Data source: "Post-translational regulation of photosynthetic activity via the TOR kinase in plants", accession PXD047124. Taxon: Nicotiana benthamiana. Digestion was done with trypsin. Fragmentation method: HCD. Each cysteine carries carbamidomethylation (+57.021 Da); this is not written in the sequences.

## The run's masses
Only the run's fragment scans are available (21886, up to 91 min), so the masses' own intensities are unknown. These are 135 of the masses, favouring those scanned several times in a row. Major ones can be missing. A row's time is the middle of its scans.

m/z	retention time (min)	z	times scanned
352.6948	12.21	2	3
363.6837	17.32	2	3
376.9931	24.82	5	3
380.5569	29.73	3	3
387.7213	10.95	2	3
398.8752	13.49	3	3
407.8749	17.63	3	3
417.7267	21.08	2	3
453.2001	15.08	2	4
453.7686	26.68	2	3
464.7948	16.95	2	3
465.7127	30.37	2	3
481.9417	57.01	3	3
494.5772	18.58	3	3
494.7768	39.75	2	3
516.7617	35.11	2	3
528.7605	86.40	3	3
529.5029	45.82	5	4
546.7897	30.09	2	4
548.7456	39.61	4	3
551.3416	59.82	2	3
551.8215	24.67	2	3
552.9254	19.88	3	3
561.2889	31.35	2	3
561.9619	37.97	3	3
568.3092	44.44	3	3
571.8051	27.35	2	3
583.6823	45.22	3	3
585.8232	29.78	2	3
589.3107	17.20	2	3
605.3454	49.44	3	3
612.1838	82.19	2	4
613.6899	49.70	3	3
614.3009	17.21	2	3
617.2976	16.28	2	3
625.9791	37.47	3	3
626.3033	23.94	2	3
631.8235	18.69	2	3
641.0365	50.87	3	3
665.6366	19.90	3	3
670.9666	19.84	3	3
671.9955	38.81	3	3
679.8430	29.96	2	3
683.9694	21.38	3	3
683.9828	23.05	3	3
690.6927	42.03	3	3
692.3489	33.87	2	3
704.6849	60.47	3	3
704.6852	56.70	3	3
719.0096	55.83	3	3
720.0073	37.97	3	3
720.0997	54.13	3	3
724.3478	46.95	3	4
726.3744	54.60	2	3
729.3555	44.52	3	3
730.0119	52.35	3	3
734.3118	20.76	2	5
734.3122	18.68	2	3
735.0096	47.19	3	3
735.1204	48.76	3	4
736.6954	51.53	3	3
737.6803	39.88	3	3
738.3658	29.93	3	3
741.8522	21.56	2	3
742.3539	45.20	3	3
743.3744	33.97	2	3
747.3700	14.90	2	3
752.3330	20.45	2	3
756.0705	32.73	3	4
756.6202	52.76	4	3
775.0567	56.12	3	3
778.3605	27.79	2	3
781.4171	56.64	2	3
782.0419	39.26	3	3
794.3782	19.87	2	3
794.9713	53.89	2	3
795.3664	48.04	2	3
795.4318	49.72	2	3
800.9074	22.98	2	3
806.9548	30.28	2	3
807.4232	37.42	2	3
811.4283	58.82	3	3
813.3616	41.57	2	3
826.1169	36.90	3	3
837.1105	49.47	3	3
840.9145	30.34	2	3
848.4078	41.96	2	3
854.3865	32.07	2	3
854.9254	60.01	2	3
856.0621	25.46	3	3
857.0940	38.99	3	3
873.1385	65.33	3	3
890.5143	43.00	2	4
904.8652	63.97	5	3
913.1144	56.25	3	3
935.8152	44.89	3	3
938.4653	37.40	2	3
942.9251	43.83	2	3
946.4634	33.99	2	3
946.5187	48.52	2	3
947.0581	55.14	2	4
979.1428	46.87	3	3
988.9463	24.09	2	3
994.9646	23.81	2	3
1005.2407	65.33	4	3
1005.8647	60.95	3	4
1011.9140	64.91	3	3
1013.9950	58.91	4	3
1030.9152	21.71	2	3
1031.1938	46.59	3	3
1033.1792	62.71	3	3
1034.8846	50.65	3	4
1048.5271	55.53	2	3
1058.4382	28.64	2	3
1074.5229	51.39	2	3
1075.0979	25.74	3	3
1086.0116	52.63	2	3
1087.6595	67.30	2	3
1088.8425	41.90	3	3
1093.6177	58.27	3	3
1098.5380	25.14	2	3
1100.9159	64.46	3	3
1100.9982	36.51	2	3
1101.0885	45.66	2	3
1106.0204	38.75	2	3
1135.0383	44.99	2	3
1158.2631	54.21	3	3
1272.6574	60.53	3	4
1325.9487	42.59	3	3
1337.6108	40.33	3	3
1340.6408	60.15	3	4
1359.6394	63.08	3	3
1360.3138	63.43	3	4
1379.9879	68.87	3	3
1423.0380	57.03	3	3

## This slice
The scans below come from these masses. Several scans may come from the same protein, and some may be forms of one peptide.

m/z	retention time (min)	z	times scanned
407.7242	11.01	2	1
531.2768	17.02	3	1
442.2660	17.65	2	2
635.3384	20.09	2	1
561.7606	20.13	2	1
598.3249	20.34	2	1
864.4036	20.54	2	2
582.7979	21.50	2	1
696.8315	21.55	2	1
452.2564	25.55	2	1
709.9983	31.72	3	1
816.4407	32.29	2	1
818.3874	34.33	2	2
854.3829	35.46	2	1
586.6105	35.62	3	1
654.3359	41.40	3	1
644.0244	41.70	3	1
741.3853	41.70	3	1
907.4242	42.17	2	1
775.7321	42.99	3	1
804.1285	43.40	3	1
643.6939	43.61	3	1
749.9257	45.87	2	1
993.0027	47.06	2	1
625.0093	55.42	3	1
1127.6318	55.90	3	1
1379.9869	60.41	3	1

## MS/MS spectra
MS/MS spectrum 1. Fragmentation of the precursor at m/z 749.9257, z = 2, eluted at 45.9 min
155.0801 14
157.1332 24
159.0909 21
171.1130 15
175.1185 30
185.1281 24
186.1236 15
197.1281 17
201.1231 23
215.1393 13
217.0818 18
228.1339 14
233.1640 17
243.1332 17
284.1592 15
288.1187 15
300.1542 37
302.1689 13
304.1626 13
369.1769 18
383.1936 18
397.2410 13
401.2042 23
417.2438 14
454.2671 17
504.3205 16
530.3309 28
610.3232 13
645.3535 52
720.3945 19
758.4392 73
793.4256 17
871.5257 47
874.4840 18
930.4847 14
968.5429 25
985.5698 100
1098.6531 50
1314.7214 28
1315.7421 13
Likeliest peptide: LADTLNLIDIIER 0.99
Fragment annotation:
* 157.1332 = a2
* 175.1185 = y1
* 185.1281 = b2
* 197.1281 = TL-H2O internal
* 215.1393 = TL internal
* 217.0818 = DT internal
* 228.1339 = LN internal
* 243.1332 = IE internal
* 288.1187 = ADT internal
* 300.1542 = b3
* 304.1626 = y2
* 383.1936 = b4-H2O
* 401.2042 = b4
* 417.2438 = y3
* 530.3309 = y4
* 610.3232 = b6-H2O
* 645.3535 = y5
* 758.4392 = y6
* 871.5257 = y7
* 968.5429 = y8-NH3
* 985.5698 = y8
* 1098.6531 = y9
* 1314.7214 = y11

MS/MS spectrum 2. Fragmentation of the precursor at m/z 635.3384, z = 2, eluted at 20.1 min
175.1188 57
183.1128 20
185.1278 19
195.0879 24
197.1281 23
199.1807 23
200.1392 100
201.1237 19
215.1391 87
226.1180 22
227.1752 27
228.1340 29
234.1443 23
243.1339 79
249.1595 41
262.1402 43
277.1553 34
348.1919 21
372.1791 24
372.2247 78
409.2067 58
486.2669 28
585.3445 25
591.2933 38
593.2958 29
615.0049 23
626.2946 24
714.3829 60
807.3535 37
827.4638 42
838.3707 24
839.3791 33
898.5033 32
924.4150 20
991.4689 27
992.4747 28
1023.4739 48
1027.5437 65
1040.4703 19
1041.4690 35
Likeliest peptide: LEEALEVNPQK 0.99
Fragment annotation:
* 215.1391 = a2
* 243.1339 = b2
* 372.1791 = b3
* 372.2247 = y3
* 486.2669 = y4
* 585.3445 = y5
* 714.3829 = y6
* 827.4638 = y7
* 898.5033 = y8
* 1027.5437 = y9

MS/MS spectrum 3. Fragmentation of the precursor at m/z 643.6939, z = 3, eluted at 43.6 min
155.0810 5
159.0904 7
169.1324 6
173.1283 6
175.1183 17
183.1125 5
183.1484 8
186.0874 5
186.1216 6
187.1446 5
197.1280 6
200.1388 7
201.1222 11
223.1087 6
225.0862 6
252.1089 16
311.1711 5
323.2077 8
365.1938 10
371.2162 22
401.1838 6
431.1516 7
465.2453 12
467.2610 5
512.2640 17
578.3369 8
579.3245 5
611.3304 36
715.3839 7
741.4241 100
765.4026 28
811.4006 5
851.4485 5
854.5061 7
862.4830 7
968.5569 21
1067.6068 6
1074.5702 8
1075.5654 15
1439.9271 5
Likeliest peptide: NHLFVPGPVNIPEQVLR 0.99
Fragment annotation:
* 155.0810 = PG internal
* 169.1324 = VP-CO internal
* 175.1183 = y1
* 197.1280 = VP internal
* 252.1089 = b2
* 311.1711 = PVN internal
* 365.1938 = b3
* 371.2162 = y6 2+
* 465.2453 = PGPVN internal
* 512.2640 = b4
* 611.3304 = b5
* 741.4241 = y6
* 765.4026 = b7
* 854.5061 = y7
* 968.5569 = y8
* 1067.6068 = y9
* 1075.5654 = b10

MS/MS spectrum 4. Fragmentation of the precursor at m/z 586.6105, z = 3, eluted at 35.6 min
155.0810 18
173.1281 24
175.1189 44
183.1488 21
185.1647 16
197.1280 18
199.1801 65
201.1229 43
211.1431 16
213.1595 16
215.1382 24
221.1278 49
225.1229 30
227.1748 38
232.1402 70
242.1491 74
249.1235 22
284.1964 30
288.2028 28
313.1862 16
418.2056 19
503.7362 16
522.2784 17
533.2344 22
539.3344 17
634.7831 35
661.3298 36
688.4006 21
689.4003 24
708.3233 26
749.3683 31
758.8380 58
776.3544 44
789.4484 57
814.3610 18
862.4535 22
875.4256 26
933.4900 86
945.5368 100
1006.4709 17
Likeliest peptide: LQTFFDMVDKDADGR 0.99
Fragment annotation:
* 175.1189 = y1
* 225.1229 = b2-NH3
* 232.1402 = y2
* 242.1491 = b2
* 418.2056 = y4
* 503.7362 = y9 2+
* 533.2344 = y5
* 634.7831 = y11 2+
* 661.3298 = y6
* 708.3233 = y12 2+
* 758.8380 = y13 2+
* 776.3544 = y7
* 814.3610 = y14-NH3 2+
* 875.4256 = y8
* 1006.4709 = y9

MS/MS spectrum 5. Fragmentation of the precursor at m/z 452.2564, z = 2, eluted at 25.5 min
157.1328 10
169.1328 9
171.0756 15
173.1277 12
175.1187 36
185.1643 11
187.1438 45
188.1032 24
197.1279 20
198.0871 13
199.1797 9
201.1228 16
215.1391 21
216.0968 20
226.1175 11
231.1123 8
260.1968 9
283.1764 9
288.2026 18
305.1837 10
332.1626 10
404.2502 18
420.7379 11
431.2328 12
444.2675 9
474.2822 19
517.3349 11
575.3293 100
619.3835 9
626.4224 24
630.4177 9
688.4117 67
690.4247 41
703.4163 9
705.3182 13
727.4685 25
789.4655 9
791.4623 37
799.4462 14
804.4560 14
Likeliest peptide: NTITWLR 0.99
Fragment annotation:
* 175.1187 = y1
* 188.1032 = a2
* 198.0871 = b2-H2O
* 216.0968 = b2
* 288.2026 = y2
* 474.2822 = y3
* 575.3293 = y4
* 688.4117 = y5
* 789.4655 = y6

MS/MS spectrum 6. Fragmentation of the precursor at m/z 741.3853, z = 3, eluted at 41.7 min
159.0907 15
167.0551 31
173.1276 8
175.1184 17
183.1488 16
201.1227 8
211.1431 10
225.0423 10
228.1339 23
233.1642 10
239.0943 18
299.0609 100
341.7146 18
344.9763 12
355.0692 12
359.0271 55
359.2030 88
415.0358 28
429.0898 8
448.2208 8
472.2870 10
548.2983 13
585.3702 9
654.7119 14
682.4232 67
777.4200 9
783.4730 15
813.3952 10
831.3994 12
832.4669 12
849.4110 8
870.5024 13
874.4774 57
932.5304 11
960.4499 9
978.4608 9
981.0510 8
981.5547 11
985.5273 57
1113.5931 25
Likeliest peptide: FGSGVAAASTFLQN[Deamidated]STPLIPSR 0.99
Fragment annotation:
* 175.1184 = y1
* 183.1488 = PL-CO internal
* 211.1431 = PL internal
* 228.1339 = y4-NH3 2+
* 341.7146 = y6 2+
* 359.2030 = y3
* 448.2208 = b5
* 472.2870 = y4
* 585.3702 = y5
* 682.4232 = y6
* 783.4730 = y7
* 831.3994 = b10-H2O
* 849.4110 = b10
* 870.5024 = y8
* 978.4608 = b11-H2O
* 985.5273 = y9
* 1113.5931 = y10

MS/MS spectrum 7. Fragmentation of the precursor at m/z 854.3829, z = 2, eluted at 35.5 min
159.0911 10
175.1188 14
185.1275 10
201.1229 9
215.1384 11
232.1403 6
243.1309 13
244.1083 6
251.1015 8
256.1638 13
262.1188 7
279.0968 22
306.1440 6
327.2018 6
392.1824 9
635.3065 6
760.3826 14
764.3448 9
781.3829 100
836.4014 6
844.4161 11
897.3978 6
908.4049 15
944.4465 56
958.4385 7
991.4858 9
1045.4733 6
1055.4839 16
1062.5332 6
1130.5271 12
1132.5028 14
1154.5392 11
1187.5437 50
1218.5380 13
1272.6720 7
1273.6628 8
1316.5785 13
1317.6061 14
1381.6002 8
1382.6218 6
Likeliest peptide: YDLEGWYPASSTYR 0.99
Fragment annotation:
* 159.0911 = W immonium
* 175.1188 = y1
* 244.1083 = GW internal
* 251.1015 = a2
* 279.0968 = b2
* 392.1824 = b3
* 781.3829 = y7
* 944.4465 = y8
* 1130.5271 = y9
* 1187.5437 = y10
* 1316.5785 = y11

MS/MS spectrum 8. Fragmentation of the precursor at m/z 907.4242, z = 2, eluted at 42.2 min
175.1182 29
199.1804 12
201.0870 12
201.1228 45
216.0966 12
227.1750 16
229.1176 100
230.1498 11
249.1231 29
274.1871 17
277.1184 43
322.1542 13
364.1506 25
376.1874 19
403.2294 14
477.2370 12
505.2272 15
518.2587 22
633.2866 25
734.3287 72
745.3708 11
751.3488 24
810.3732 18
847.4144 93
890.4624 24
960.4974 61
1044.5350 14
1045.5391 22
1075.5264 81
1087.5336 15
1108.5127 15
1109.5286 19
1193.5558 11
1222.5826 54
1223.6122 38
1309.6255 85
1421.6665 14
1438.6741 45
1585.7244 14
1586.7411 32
Likeliest peptide: VEFESFDILTDDEVR 0.99
Fragment annotation:
* 175.1182 = y1
* 199.1804 = IL-CO internal
* 201.1228 = a2
* 227.1750 = IL internal
* 229.1176 = b2
* 249.1231 = EF-CO internal
* 274.1871 = y2
* 277.1184 = EF internal
* 364.1506 = FES internal
* 376.1874 = b3
* 403.2294 = y3
* 477.2370 = a4
* 505.2272 = b4
* 518.2587 = y4
* 633.2866 = y5
* 734.3287 = y6
* 847.4144 = y7
* 960.4974 = y8
* 1075.5264 = y9
* 1222.5826 = y10
* 1309.6255 = y11
* 1438.6741 = y12
* 1585.7244 = y13

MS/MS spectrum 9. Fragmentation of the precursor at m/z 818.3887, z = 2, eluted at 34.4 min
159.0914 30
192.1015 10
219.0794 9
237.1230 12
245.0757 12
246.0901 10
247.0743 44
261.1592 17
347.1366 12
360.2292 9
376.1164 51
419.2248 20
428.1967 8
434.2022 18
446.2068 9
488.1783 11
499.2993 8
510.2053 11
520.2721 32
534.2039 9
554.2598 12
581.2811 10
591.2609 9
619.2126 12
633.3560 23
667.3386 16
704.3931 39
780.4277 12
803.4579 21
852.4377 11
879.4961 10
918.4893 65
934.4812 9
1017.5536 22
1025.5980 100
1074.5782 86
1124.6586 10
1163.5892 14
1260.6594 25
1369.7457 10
Likeliest peptide: MDEWGVDVALTGSQK 0.99
Fragment annotation:
* 159.0914 = W immonium
* 219.0794 = a2
* 245.0757 = DE internal
* 247.0743 = b2
* 376.1164 = b3
* 419.2248 = y4
* 488.1783 = DEWG internal
* 520.2721 = y5
* 619.2126 = b5
* 633.3560 = y6
* 704.3931 = y7
* 803.4579 = y8
* 918.4893 = y9
* 1017.5536 = y10
* 1074.5782 = y11
* 1260.6594 = y12

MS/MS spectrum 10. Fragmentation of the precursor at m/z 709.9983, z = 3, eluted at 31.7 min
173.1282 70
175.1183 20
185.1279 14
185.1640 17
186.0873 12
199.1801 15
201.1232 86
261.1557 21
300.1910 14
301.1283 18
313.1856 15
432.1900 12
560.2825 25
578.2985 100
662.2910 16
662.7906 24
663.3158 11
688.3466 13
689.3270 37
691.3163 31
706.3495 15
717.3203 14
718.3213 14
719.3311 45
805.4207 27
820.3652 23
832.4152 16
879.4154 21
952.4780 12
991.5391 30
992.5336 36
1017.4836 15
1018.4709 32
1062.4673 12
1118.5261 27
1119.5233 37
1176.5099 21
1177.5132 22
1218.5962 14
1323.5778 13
Likeliest peptide: HYYNLEGGGANFVQPGYNK 0.99
Fragment annotation:
* 186.0873 = GGA internal
* 261.1557 = y2
* 301.1283 = b2
* 432.1900 = PGYN internal
* 578.2985 = y5
* 662.2910 = b12 2+
* 662.7906 = b12 2+ M+1
* 689.3270 = y6-NH3
* 691.3163 = b5
* 706.3495 = y6
* 719.3311 = y14 2+
* 805.4207 = y7
* 820.3652 = b6
* 952.4780 = y8
* 1062.4673 = b10
* 1176.5099 = b11
* 1177.5132 = b11 M+1
* 1323.5778 = b12

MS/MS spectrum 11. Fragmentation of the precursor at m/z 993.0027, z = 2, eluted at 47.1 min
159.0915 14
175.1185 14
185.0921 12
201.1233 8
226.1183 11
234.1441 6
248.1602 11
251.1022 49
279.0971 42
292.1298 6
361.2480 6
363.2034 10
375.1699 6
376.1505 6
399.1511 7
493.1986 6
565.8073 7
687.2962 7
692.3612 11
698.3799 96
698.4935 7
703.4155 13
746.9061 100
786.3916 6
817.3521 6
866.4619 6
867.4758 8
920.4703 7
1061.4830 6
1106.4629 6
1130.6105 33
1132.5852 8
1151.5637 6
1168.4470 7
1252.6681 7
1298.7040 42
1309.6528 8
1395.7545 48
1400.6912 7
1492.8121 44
Likeliest peptide: DYVDPPPAPLLDMAELTK 0.99
Fragment annotation:
* 248.1602 = y2
* 251.1022 = a2
* 279.0971 = b2
* 361.2480 = y3
* 363.2034 = PPPA internal
* 493.1986 = b4
* 565.8073 = y10 2+
* 687.2962 = b6
* 692.3612 = y6
* 698.3799 = y13 2+
* 746.9061 = y14 2+
* 920.4703 = y8
* 1130.6105 = y10
* 1298.7040 = y12
* 1395.7545 = y13
* 1492.8121 = y14

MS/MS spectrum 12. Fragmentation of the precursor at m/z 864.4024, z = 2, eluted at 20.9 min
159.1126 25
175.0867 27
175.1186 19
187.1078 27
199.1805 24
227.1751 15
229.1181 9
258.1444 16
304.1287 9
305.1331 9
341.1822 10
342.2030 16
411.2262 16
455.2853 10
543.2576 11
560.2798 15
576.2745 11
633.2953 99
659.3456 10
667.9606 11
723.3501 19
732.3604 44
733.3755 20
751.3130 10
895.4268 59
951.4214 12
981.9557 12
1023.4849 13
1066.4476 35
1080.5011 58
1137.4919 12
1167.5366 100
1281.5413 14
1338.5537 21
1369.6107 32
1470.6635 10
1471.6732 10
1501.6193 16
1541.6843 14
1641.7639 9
Likeliest peptide: IIYGGSAN[Deamidated]GSNCSDLAK 0.90
Fragment annotation:
* 199.1805 = a2
* 227.1751 = b2
* 751.3130 = y15 2+
* 951.4214 = y9
* 1066.4476 = y10
* 1137.4919 = y11
* 1281.5413 = y13
* 1338.5537 = y14
* 1501.6193 = y15

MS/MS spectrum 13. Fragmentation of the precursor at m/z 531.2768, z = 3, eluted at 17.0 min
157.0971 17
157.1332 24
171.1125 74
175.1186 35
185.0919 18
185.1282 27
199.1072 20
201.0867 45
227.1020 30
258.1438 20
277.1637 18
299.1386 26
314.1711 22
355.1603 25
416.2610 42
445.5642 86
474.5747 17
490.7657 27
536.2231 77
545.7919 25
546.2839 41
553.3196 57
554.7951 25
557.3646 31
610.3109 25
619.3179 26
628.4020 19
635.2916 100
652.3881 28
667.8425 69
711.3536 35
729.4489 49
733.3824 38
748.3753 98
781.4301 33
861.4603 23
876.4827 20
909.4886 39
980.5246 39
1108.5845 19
Likeliest peptide: VASPEQAQEVHAAVR 0.99
Fragment annotation:
* 157.0971 = SP-CO internal
* 171.1125 = b2
* 175.1186 = y1
* 185.0919 = SP internal
* 199.1072 = PE-CO internal
* 227.1020 = PE internal
* 258.1438 = b3
* 277.1637 = y5 2+
* 355.1603 = PEQ internal
* 416.2610 = y4
* 445.5642 = y12 3+
* 474.5747 = y13 3+
* 490.7657 = y9 2+
* 545.7919 = y10-H2O 2+
* 546.2839 = y10-NH3 2+
* 553.3196 = y5
* 554.7951 = y10 2+
* 610.3109 = y11-H2O 2+
* 619.3179 = y11 2+
* 652.3881 = y6
* 667.8425 = y12 2+
* 711.3536 = y13 2+
* 781.4301 = y7
* 909.4886 = y8
* 980.5246 = y9
* 1108.5845 = y10
Probable second peptide in the scan: IAM[Oxidation]TAPVITK [z=2] - b2 185.1282, y5 557.3646, y6 628.4020, y7 729.4489, y8 876.4827

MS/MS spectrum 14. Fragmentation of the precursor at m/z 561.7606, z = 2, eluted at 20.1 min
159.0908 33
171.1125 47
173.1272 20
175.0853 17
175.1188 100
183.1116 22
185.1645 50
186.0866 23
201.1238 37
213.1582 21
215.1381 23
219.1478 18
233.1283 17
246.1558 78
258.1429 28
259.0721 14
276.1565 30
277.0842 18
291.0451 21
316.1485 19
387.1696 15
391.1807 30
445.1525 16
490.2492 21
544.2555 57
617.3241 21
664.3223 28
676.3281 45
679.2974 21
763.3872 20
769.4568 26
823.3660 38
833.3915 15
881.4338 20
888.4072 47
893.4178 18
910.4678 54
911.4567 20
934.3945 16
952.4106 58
Likeliest peptide: AVEM[Oxidation]WVDEK 0.99
Fragment annotation:
* 159.0908 = W immonium
* 171.1125 = b2
* 258.1429 = y2-H2O
* 276.1565 = y2
* 391.1807 = y3
* 490.2492 = y4
* 676.3281 = y5
* 823.3660 = y6
* 888.4072 = y7-CH4SO
* 934.3945 = y7-H2O
* 952.4106 = y7

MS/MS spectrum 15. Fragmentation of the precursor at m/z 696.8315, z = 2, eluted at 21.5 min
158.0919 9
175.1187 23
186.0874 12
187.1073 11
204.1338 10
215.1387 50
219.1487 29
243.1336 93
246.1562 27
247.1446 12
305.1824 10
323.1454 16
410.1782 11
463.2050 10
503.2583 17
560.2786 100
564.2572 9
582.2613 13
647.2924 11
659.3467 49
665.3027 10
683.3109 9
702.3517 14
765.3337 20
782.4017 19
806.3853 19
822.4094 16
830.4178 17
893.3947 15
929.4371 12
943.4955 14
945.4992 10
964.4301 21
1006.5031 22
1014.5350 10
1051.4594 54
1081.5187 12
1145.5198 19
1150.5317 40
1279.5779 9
Likeliest peptide: IEVSAQNCWTGK 0.99
Fragment annotation:
* 187.1073 = y2-NH3
* 204.1338 = y2
* 215.1387 = a2
* 243.1336 = b2
* 305.1824 = y3
* 765.3337 = y6
* 893.3947 = y7
* 964.4301 = y8
* 1051.4594 = y9
* 1150.5317 = y10
* 1279.5779 = y11

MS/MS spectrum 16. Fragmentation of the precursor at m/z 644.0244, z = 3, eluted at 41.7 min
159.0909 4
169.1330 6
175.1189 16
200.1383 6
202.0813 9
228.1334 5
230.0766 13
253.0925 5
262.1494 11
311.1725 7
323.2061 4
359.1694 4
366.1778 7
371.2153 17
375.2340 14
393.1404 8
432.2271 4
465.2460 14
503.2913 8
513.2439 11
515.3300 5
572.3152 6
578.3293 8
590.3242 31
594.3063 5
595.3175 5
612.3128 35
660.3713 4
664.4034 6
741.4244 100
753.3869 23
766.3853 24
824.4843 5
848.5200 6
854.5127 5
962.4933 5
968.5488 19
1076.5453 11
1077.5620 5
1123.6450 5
Relative to scan 3, the neutral mass is about 0.99 Da heavier. Shared peaks include that scan's y1, y6, y6 2+, y7 and y8. Moved by the same mass: that scan's b2 to 253.0925, b3 to 366.1778, b4 to 513.2439, b5 to 612.3128, b7 to 766.3853.
Likeliest peptide: N[Deamidated]HLFVPGPVNIPEQVLR 0.98
Fragment annotation:
* 175.1189 = y1
* 200.1383 = NI-CO internal
* 228.1334 = NI internal
* 253.0925 = b2
* 311.1725 = PVN internal
* 366.1778 = b3
* 371.2153 = y6 2+
* 432.2271 = b8 2+
* 465.2460 = PGPVN internal
* 513.2439 = b4
* 515.3300 = y4
* 578.3293 = PGPVNI internal
* 594.3063 = b5-H2O
* 595.3175 = b11 2+
* 612.3128 = b5
* 741.4244 = y6
* 766.3853 = b7
* 854.5127 = y7
* 968.5488 = y8
* 1076.5453 = b10

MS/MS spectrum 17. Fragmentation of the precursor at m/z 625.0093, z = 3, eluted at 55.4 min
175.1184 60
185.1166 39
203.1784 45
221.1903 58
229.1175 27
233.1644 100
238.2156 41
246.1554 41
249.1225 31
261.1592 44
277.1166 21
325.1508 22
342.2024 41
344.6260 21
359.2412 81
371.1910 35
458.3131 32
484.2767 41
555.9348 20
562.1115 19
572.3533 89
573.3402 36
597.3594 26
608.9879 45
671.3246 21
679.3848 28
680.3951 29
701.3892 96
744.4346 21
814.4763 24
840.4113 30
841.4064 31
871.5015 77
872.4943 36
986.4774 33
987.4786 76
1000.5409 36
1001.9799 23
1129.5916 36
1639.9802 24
Likeliest peptide: AALDLLFEEGLENVIAR 0.99
Fragment annotation:
* 175.1184 = y1
* 229.1175 = LD internal
* 233.1644 = LF-CO internal
* 246.1554 = y2
* 249.1225 = FE-CO internal
* 261.1592 = LF internal
* 277.1166 = FE internal
* 342.2024 = LDL internal
* 359.2412 = y3
* 371.1910 = b4
* 458.3131 = y4
* 484.2767 = b5
* 572.3533 = y5
* 597.3594 = b6
* 701.3892 = y6
* 744.4346 = b7
* 814.4763 = y7
* 871.5015 = y8
* 1000.5409 = y9
* 1129.5916 = y10

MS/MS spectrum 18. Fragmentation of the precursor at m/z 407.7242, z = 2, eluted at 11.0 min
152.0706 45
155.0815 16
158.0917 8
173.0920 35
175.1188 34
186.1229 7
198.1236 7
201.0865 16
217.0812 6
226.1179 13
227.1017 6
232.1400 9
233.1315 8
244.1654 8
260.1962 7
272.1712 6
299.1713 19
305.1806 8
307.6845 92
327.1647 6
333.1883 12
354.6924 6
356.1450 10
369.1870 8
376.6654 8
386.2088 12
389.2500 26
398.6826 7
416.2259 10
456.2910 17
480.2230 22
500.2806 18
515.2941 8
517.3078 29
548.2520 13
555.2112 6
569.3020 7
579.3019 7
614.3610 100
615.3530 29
Likeliest peptide: AEPQTIR 0.95
Fragment annotation:
* 158.0917 = y1-NH3
* 173.0920 = a2
* 175.1188 = y1
* 198.1236 = PQ-CO internal
* 201.0865 = b2
* 226.1179 = PQ internal
* 227.1017 = EP internal
* 299.1713 = y5-NH3 2+
* 307.6845 = y5 2+
* 327.1647 = PQT internal
* 389.2500 = y3
* 500.2806 = y4-NH3
* 517.3078 = y4
* 614.3610 = y5

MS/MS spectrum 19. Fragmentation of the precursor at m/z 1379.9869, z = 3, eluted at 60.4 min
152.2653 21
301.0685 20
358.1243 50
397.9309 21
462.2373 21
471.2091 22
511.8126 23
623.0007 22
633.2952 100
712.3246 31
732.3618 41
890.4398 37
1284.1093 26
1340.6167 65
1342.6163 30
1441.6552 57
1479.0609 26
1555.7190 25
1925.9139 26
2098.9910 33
Likeliest peptide: unknown

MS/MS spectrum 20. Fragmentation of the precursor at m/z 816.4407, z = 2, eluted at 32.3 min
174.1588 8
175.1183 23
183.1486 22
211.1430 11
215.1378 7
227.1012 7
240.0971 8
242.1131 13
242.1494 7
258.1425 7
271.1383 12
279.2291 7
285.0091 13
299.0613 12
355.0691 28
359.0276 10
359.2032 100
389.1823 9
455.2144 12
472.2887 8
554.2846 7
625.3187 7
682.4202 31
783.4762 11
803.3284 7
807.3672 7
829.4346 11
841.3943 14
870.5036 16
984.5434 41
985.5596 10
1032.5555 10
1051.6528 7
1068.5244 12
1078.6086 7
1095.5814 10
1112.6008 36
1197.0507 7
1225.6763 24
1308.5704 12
Against scan 6, this peptide measures about 590.27 Da lighter. Shared peaks include scan 6's y1, y3, y4, y6, y7 and y8.
Likeliest peptide: ASTFLQNSTPLIPSR 0.99
Fragment annotation:
* 175.1183 = y1
* 183.1486 = PL-CO internal
* 211.1430 = PL internal
* 242.1131 = b3-H2O
* 242.1494 = LQ internal
* 359.2032 = y3
* 389.1823 = b4-H2O
* 472.2887 = y4
* 682.4202 = y6
* 783.4762 = y7
* 870.5036 = y8
* 984.5434 = y9
* 1095.5814 = y10-NH3
* 1112.6008 = y10
* 1225.6763 = y11

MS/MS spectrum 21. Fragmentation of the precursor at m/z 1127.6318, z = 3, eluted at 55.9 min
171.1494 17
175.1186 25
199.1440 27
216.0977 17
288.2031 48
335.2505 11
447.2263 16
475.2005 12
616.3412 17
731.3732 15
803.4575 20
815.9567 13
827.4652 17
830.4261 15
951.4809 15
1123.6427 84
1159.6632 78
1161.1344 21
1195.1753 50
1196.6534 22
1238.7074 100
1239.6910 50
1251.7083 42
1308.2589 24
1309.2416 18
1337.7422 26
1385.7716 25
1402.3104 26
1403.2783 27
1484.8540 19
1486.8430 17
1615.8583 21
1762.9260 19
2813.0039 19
Likeliest peptide: VVSQYSTLLAPLAVDSVLSVVDPAKPEVVDLR via the M+1 peak 0.45; or VVSQYSTLLAPLAVDSVLSVVDPAKPDIVDLR via the M+1 peak 0.45
More than one peptide fits the precursor and some of the fragments.
Fragment annotation under the best match:
* 171.1494 = a2
* 175.1186 = y1
* 199.1440 = b2
* 216.0977 = SQ internal
* 288.2031 = y2
* 827.4652 = y7
* 1123.6427 = y10
* 1159.6632 = y22 2+
* 1195.1753 = y23 2+
* 1251.7083 = y24 2+
* 1308.2589 = y25 2+
* 1337.7422 = y12
* 1402.3104 = y27 2+

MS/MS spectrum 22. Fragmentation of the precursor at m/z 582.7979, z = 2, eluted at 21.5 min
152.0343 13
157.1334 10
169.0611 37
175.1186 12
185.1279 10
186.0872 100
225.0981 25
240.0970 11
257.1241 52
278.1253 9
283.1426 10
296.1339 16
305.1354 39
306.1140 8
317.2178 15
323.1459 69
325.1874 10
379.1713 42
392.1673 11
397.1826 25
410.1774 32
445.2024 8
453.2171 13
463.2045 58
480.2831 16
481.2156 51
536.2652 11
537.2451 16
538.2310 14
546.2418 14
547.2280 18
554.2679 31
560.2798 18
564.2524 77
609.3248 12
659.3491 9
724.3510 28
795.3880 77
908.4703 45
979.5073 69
Likeliest peptide: GQALADEYGIK 0.99
Fragment annotation:
* 157.1334 = AL-CO internal
* 169.0611 = b2-NH3
* 185.1279 = AL internal
* 186.0872 = b2
* 240.0970 = b3-NH3
* 257.1241 = b3
* 317.2178 = y3
* 480.2831 = y4
* 609.3248 = y5
* 724.3510 = y6
* 795.3880 = y7
* 908.4703 = y8
* 979.5073 = y9

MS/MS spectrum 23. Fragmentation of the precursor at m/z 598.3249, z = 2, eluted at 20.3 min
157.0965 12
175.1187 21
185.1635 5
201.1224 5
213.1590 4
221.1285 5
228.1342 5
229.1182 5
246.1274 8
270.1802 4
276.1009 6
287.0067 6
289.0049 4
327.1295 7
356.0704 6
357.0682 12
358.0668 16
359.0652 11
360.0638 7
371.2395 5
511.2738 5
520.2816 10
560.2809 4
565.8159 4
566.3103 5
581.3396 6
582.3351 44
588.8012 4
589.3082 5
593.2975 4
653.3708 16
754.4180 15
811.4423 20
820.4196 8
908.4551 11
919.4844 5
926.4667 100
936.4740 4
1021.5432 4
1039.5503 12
Likeliest peptide: GVIN[Deamidated]GTAPNPVR 0.99
Fragment annotation:
* 157.0965 = b2
* 175.1187 = y1
* 185.1635 = VI-CO internal
* 201.1224 = IN[Deamidated]-CO internal
* 213.1590 = VI internal
* 229.1182 = IN[Deamidated] internal
* 270.1802 = b3
* 371.2395 = y3
* 511.2738 = y10-H2O 2+
* 520.2816 = y10 2+
* 582.3351 = y5
* 653.3708 = y6
* 754.4180 = y7
* 811.4423 = y8
* 908.4551 = y9-H2O
* 926.4667 = y9
* 1039.5503 = y10

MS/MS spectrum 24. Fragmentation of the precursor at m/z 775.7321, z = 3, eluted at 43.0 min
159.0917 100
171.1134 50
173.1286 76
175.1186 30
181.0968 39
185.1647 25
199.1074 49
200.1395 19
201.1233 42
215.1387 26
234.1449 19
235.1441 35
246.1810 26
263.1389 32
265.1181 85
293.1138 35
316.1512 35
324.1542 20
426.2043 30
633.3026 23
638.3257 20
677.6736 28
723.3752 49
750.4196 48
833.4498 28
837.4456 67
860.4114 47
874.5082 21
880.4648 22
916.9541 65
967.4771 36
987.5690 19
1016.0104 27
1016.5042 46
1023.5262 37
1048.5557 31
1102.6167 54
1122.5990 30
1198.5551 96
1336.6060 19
Likeliest peptide: VYYVLNQPPEVWSGGVGFVSK 0.90
Fragment annotation:
* 159.0917 = W immonium
* 234.1449 = y2
* 235.1441 = a2
* 263.1389 = b2
* 324.1542 = PPE internal
* 426.2043 = b3
* 723.3752 = y14 2+
* 750.4196 = y8
* 837.4456 = y9
* 880.4648 = b7
* 1023.5262 = y10
* 1122.5990 = y11

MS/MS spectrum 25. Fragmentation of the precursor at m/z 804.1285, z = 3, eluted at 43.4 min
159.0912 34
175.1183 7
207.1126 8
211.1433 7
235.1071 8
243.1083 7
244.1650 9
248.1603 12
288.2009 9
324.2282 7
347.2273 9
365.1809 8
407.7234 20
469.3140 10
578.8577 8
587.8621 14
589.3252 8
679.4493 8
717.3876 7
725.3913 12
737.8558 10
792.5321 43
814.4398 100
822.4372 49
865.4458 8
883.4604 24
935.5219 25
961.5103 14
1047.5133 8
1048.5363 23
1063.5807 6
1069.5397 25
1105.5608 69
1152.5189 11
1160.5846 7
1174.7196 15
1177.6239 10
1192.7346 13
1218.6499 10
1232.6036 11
Likeliest peptide: KLNLPILPTTTIGSFPQTAELR 0.75
Fragment annotation:
* 175.1183 = y1
* 207.1126 = SF-CO internal
* 211.1433 = LP internal
* 235.1071 = SF internal
* 288.2009 = y2
* 324.2282 = LPI internal
* 407.7234 = y7 2+
* 469.3140 = b4
* 587.8621 = b11-H2O 2+
* 589.3252 = y5
* 679.4493 = b6
* 717.3876 = y6
* 792.5321 = b7
* 814.4398 = y7
* 961.5103 = y8
* 1048.5363 = y9
* 1105.5608 = y10
* 1174.7196 = b11-H2O
* 1192.7346 = b11
* 1218.6499 = y11

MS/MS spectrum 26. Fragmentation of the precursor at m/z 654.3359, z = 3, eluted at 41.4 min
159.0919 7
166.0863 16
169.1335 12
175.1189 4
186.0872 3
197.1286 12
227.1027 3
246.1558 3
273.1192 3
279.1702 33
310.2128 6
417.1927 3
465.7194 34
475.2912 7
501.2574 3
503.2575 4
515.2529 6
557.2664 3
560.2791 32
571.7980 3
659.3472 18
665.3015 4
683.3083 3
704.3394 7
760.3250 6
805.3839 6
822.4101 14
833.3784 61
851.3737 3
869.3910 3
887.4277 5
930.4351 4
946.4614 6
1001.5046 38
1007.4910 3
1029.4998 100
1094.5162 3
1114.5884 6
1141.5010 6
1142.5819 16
Likeliest peptide: LGRHEHDLSQGEQPLSR via the M+2 peak 0.35; or TPELIARM[Oxidation]RETCQIAR 0.05
More than one peptide fits the precursor and some of the fragments.
Fragment annotation under the best match:
* 175.1189 = y1
* 501.2574 = y9 2+
* 1001.5046 = y9
* 1114.5884 = y10

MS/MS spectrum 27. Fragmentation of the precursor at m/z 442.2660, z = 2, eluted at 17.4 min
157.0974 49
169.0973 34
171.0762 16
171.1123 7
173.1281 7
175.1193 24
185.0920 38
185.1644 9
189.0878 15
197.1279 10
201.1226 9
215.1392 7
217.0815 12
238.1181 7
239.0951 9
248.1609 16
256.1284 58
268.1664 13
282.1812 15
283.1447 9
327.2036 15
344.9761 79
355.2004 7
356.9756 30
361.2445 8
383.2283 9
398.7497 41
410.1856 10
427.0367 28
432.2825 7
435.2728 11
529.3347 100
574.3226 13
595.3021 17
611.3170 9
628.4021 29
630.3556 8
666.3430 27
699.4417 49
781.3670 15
Likeliest peptide: SPAVPALTK 0.99
Fragment annotation:
* 157.0974 = a2
* 169.0973 = PA internal
* 171.1123 = AV internal
* 185.0920 = b2
* 197.1279 = VP internal
* 215.1392 = LT internal
* 238.1181 = b3-H2O
* 248.1609 = y2
* 256.1284 = b3
* 268.1664 = PAV internal
* 282.1812 = PAL internal
* 327.2036 = a4
* 355.2004 = b4
* 361.2445 = y3
* 383.2283 = PALT internal
* 398.7497 = y8 2+
* 432.2825 = y4
* 529.3347 = y5
* 628.4021 = y6
* 699.4417 = y7

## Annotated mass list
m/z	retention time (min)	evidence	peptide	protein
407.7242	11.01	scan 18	AEPQTIR	Ras-related protein RABE1c-like (A0A1U7VI67)
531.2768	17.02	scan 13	VASPEQAQEVHAAVR	Triosephosphate isomerase, chloroplastic-like (A0A1U7XMB3)
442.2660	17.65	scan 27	SPAVPALTK	alanine--glyoxylate transaminase (A0A1U7WMP7)
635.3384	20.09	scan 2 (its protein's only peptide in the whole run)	LEEALEVNPQK	Mitochondrial import receptor subunit TOM20-like (A0A1U7XGQ6) (rests on one peptide)
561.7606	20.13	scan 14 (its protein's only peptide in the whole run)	AVEM[Oxidation]WVDEK	Pathogenesis-related protein 1B (P07053) (rests on one peptide)
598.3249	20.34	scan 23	GVIN[Deamidated]GTAPNPVR	Epimerase family protein SDR39U1 isoform X1 (A0A1U7WEH5)
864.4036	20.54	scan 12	IIYGGSAN[Deamidated]GSNCSDLAK	a variant or close relative of Triosephosphate isomerase, chloroplastic-like (A0A1U7XMB3)
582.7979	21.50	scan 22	GQALADEYGIK	Ras-related protein RABE1c-like (A0A1U7VI67)
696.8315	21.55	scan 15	IEVSAQNCWTGK	Triosephosphate isomerase, chloroplastic-like (A0A1U7XMB3)
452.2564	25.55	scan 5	NTITWLR	Respiratory burst oxidase homolog protein C (A0A1S3YBQ2)
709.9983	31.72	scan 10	HYYNLEGGGANFVQPGYNK	Aquaporin PIP2-7-like (A0A1U7YHP9)
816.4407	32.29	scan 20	ASTFLQNSTPLIPSR	alanine--glyoxylate transaminase (A0A1U7WMP7)
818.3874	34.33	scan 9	MDEWGVDVALTGSQK	alanine--glyoxylate transaminase (A0A1U7WMP7)
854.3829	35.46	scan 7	YDLEGWYPASSTYR	serine--tRNA ligase (A0A1U7WXP3)
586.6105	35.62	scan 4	LQTFFDMVDKDADGR	Respiratory burst oxidase homolog protein C (A0A1S3YBQ2)
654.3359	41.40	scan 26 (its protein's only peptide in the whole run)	LGRHEHDLSQGEQPLSR via the M+2 peak (only a guess)	Purple acid phosphatase (A0A1U7WLZ7), if the peptide is right (rests on one peptide)
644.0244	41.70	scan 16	N[Deamidated]HLFVPGPVNIPEQVLR	alanine--glyoxylate transaminase (A0A1U7WMP7)
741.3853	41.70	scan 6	FGSGVAAASTFLQN[Deamidated]STPLIPSR	alanine--glyoxylate transaminase (A0A1U7WMP7)
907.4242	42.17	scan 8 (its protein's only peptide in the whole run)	VEFESFDILTDDEVR	Monothiol glutaredoxin-S17 (A0A1U7VZM4) (rests on one peptide)
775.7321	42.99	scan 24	VYYVLNQPPEVWSGGVGFVSK	NADH-cytochrome b5 reductase (A0A1U7Y3N0)
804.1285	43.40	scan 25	KLNLPILPTTTIGSFPQTAELR (uncertain)	-
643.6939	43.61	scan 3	NHLFVPGPVNIPEQVLR	alanine--glyoxylate transaminase (A0A1U7WMP7)
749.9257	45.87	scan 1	LADTLNLIDIIER	5-epiaristolochene synthase (A0A1U7WBF8)
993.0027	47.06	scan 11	DYVDPPPAPLLDMAELTK	Aquaporin PIP2-7-like (A0A1U7YHP9)
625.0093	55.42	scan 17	AALDLLFEEGLENVIAR	alanine--glyoxylate transaminase (A0A1U7WMP7)
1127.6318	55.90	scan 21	VVSQYSTLLAPLAVDSVLSVVDPAKPEVVDLR via the M+1 peak (only a guess)	-
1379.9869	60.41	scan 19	unknown	-

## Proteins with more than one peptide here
- Scans 3, 6, 9, 16, 17, 20 and 27: 6 peptides of alanine--glyoxylate transaminase (LOC104225772, A0A1U7WMP7, Nicotiana sylvestris). These scans cover residues 10-26, 37-45, 187-201, 261-277 and 379-400 of its 401 residues.
- Scans 4 and 5: 2 peptides of Respiratory burst oxidase homolog protein C (LOC107774415, A0A1S3YBQ2, Nicotiana tabacum). These scans cover residues 250-264 and 428-434 of its 939 residues.
- Scans 10 and 11: 2 peptides of Aquaporin PIP2-7-like (LOC104248967, A0A1U7YHP9, Nicotiana sylvestris). These scans cover residues 17-34 and 145-163 of its 283 residues.
- Scans 12, 13 and 15: 3 peptides of Triosephosphate isomerase, chloroplastic-like (LOC104235952, A0A1U7XMB3, Nicotiana sylvestris) or of its close relatives.
- Scans 18 and 22: 2 peptides of Ras-related protein RABE1c-like (LOC104213704, A0A1U7VI67, Nicotiana sylvestris). These scans cover residues 144-154 and 188-194 of its 216 residues.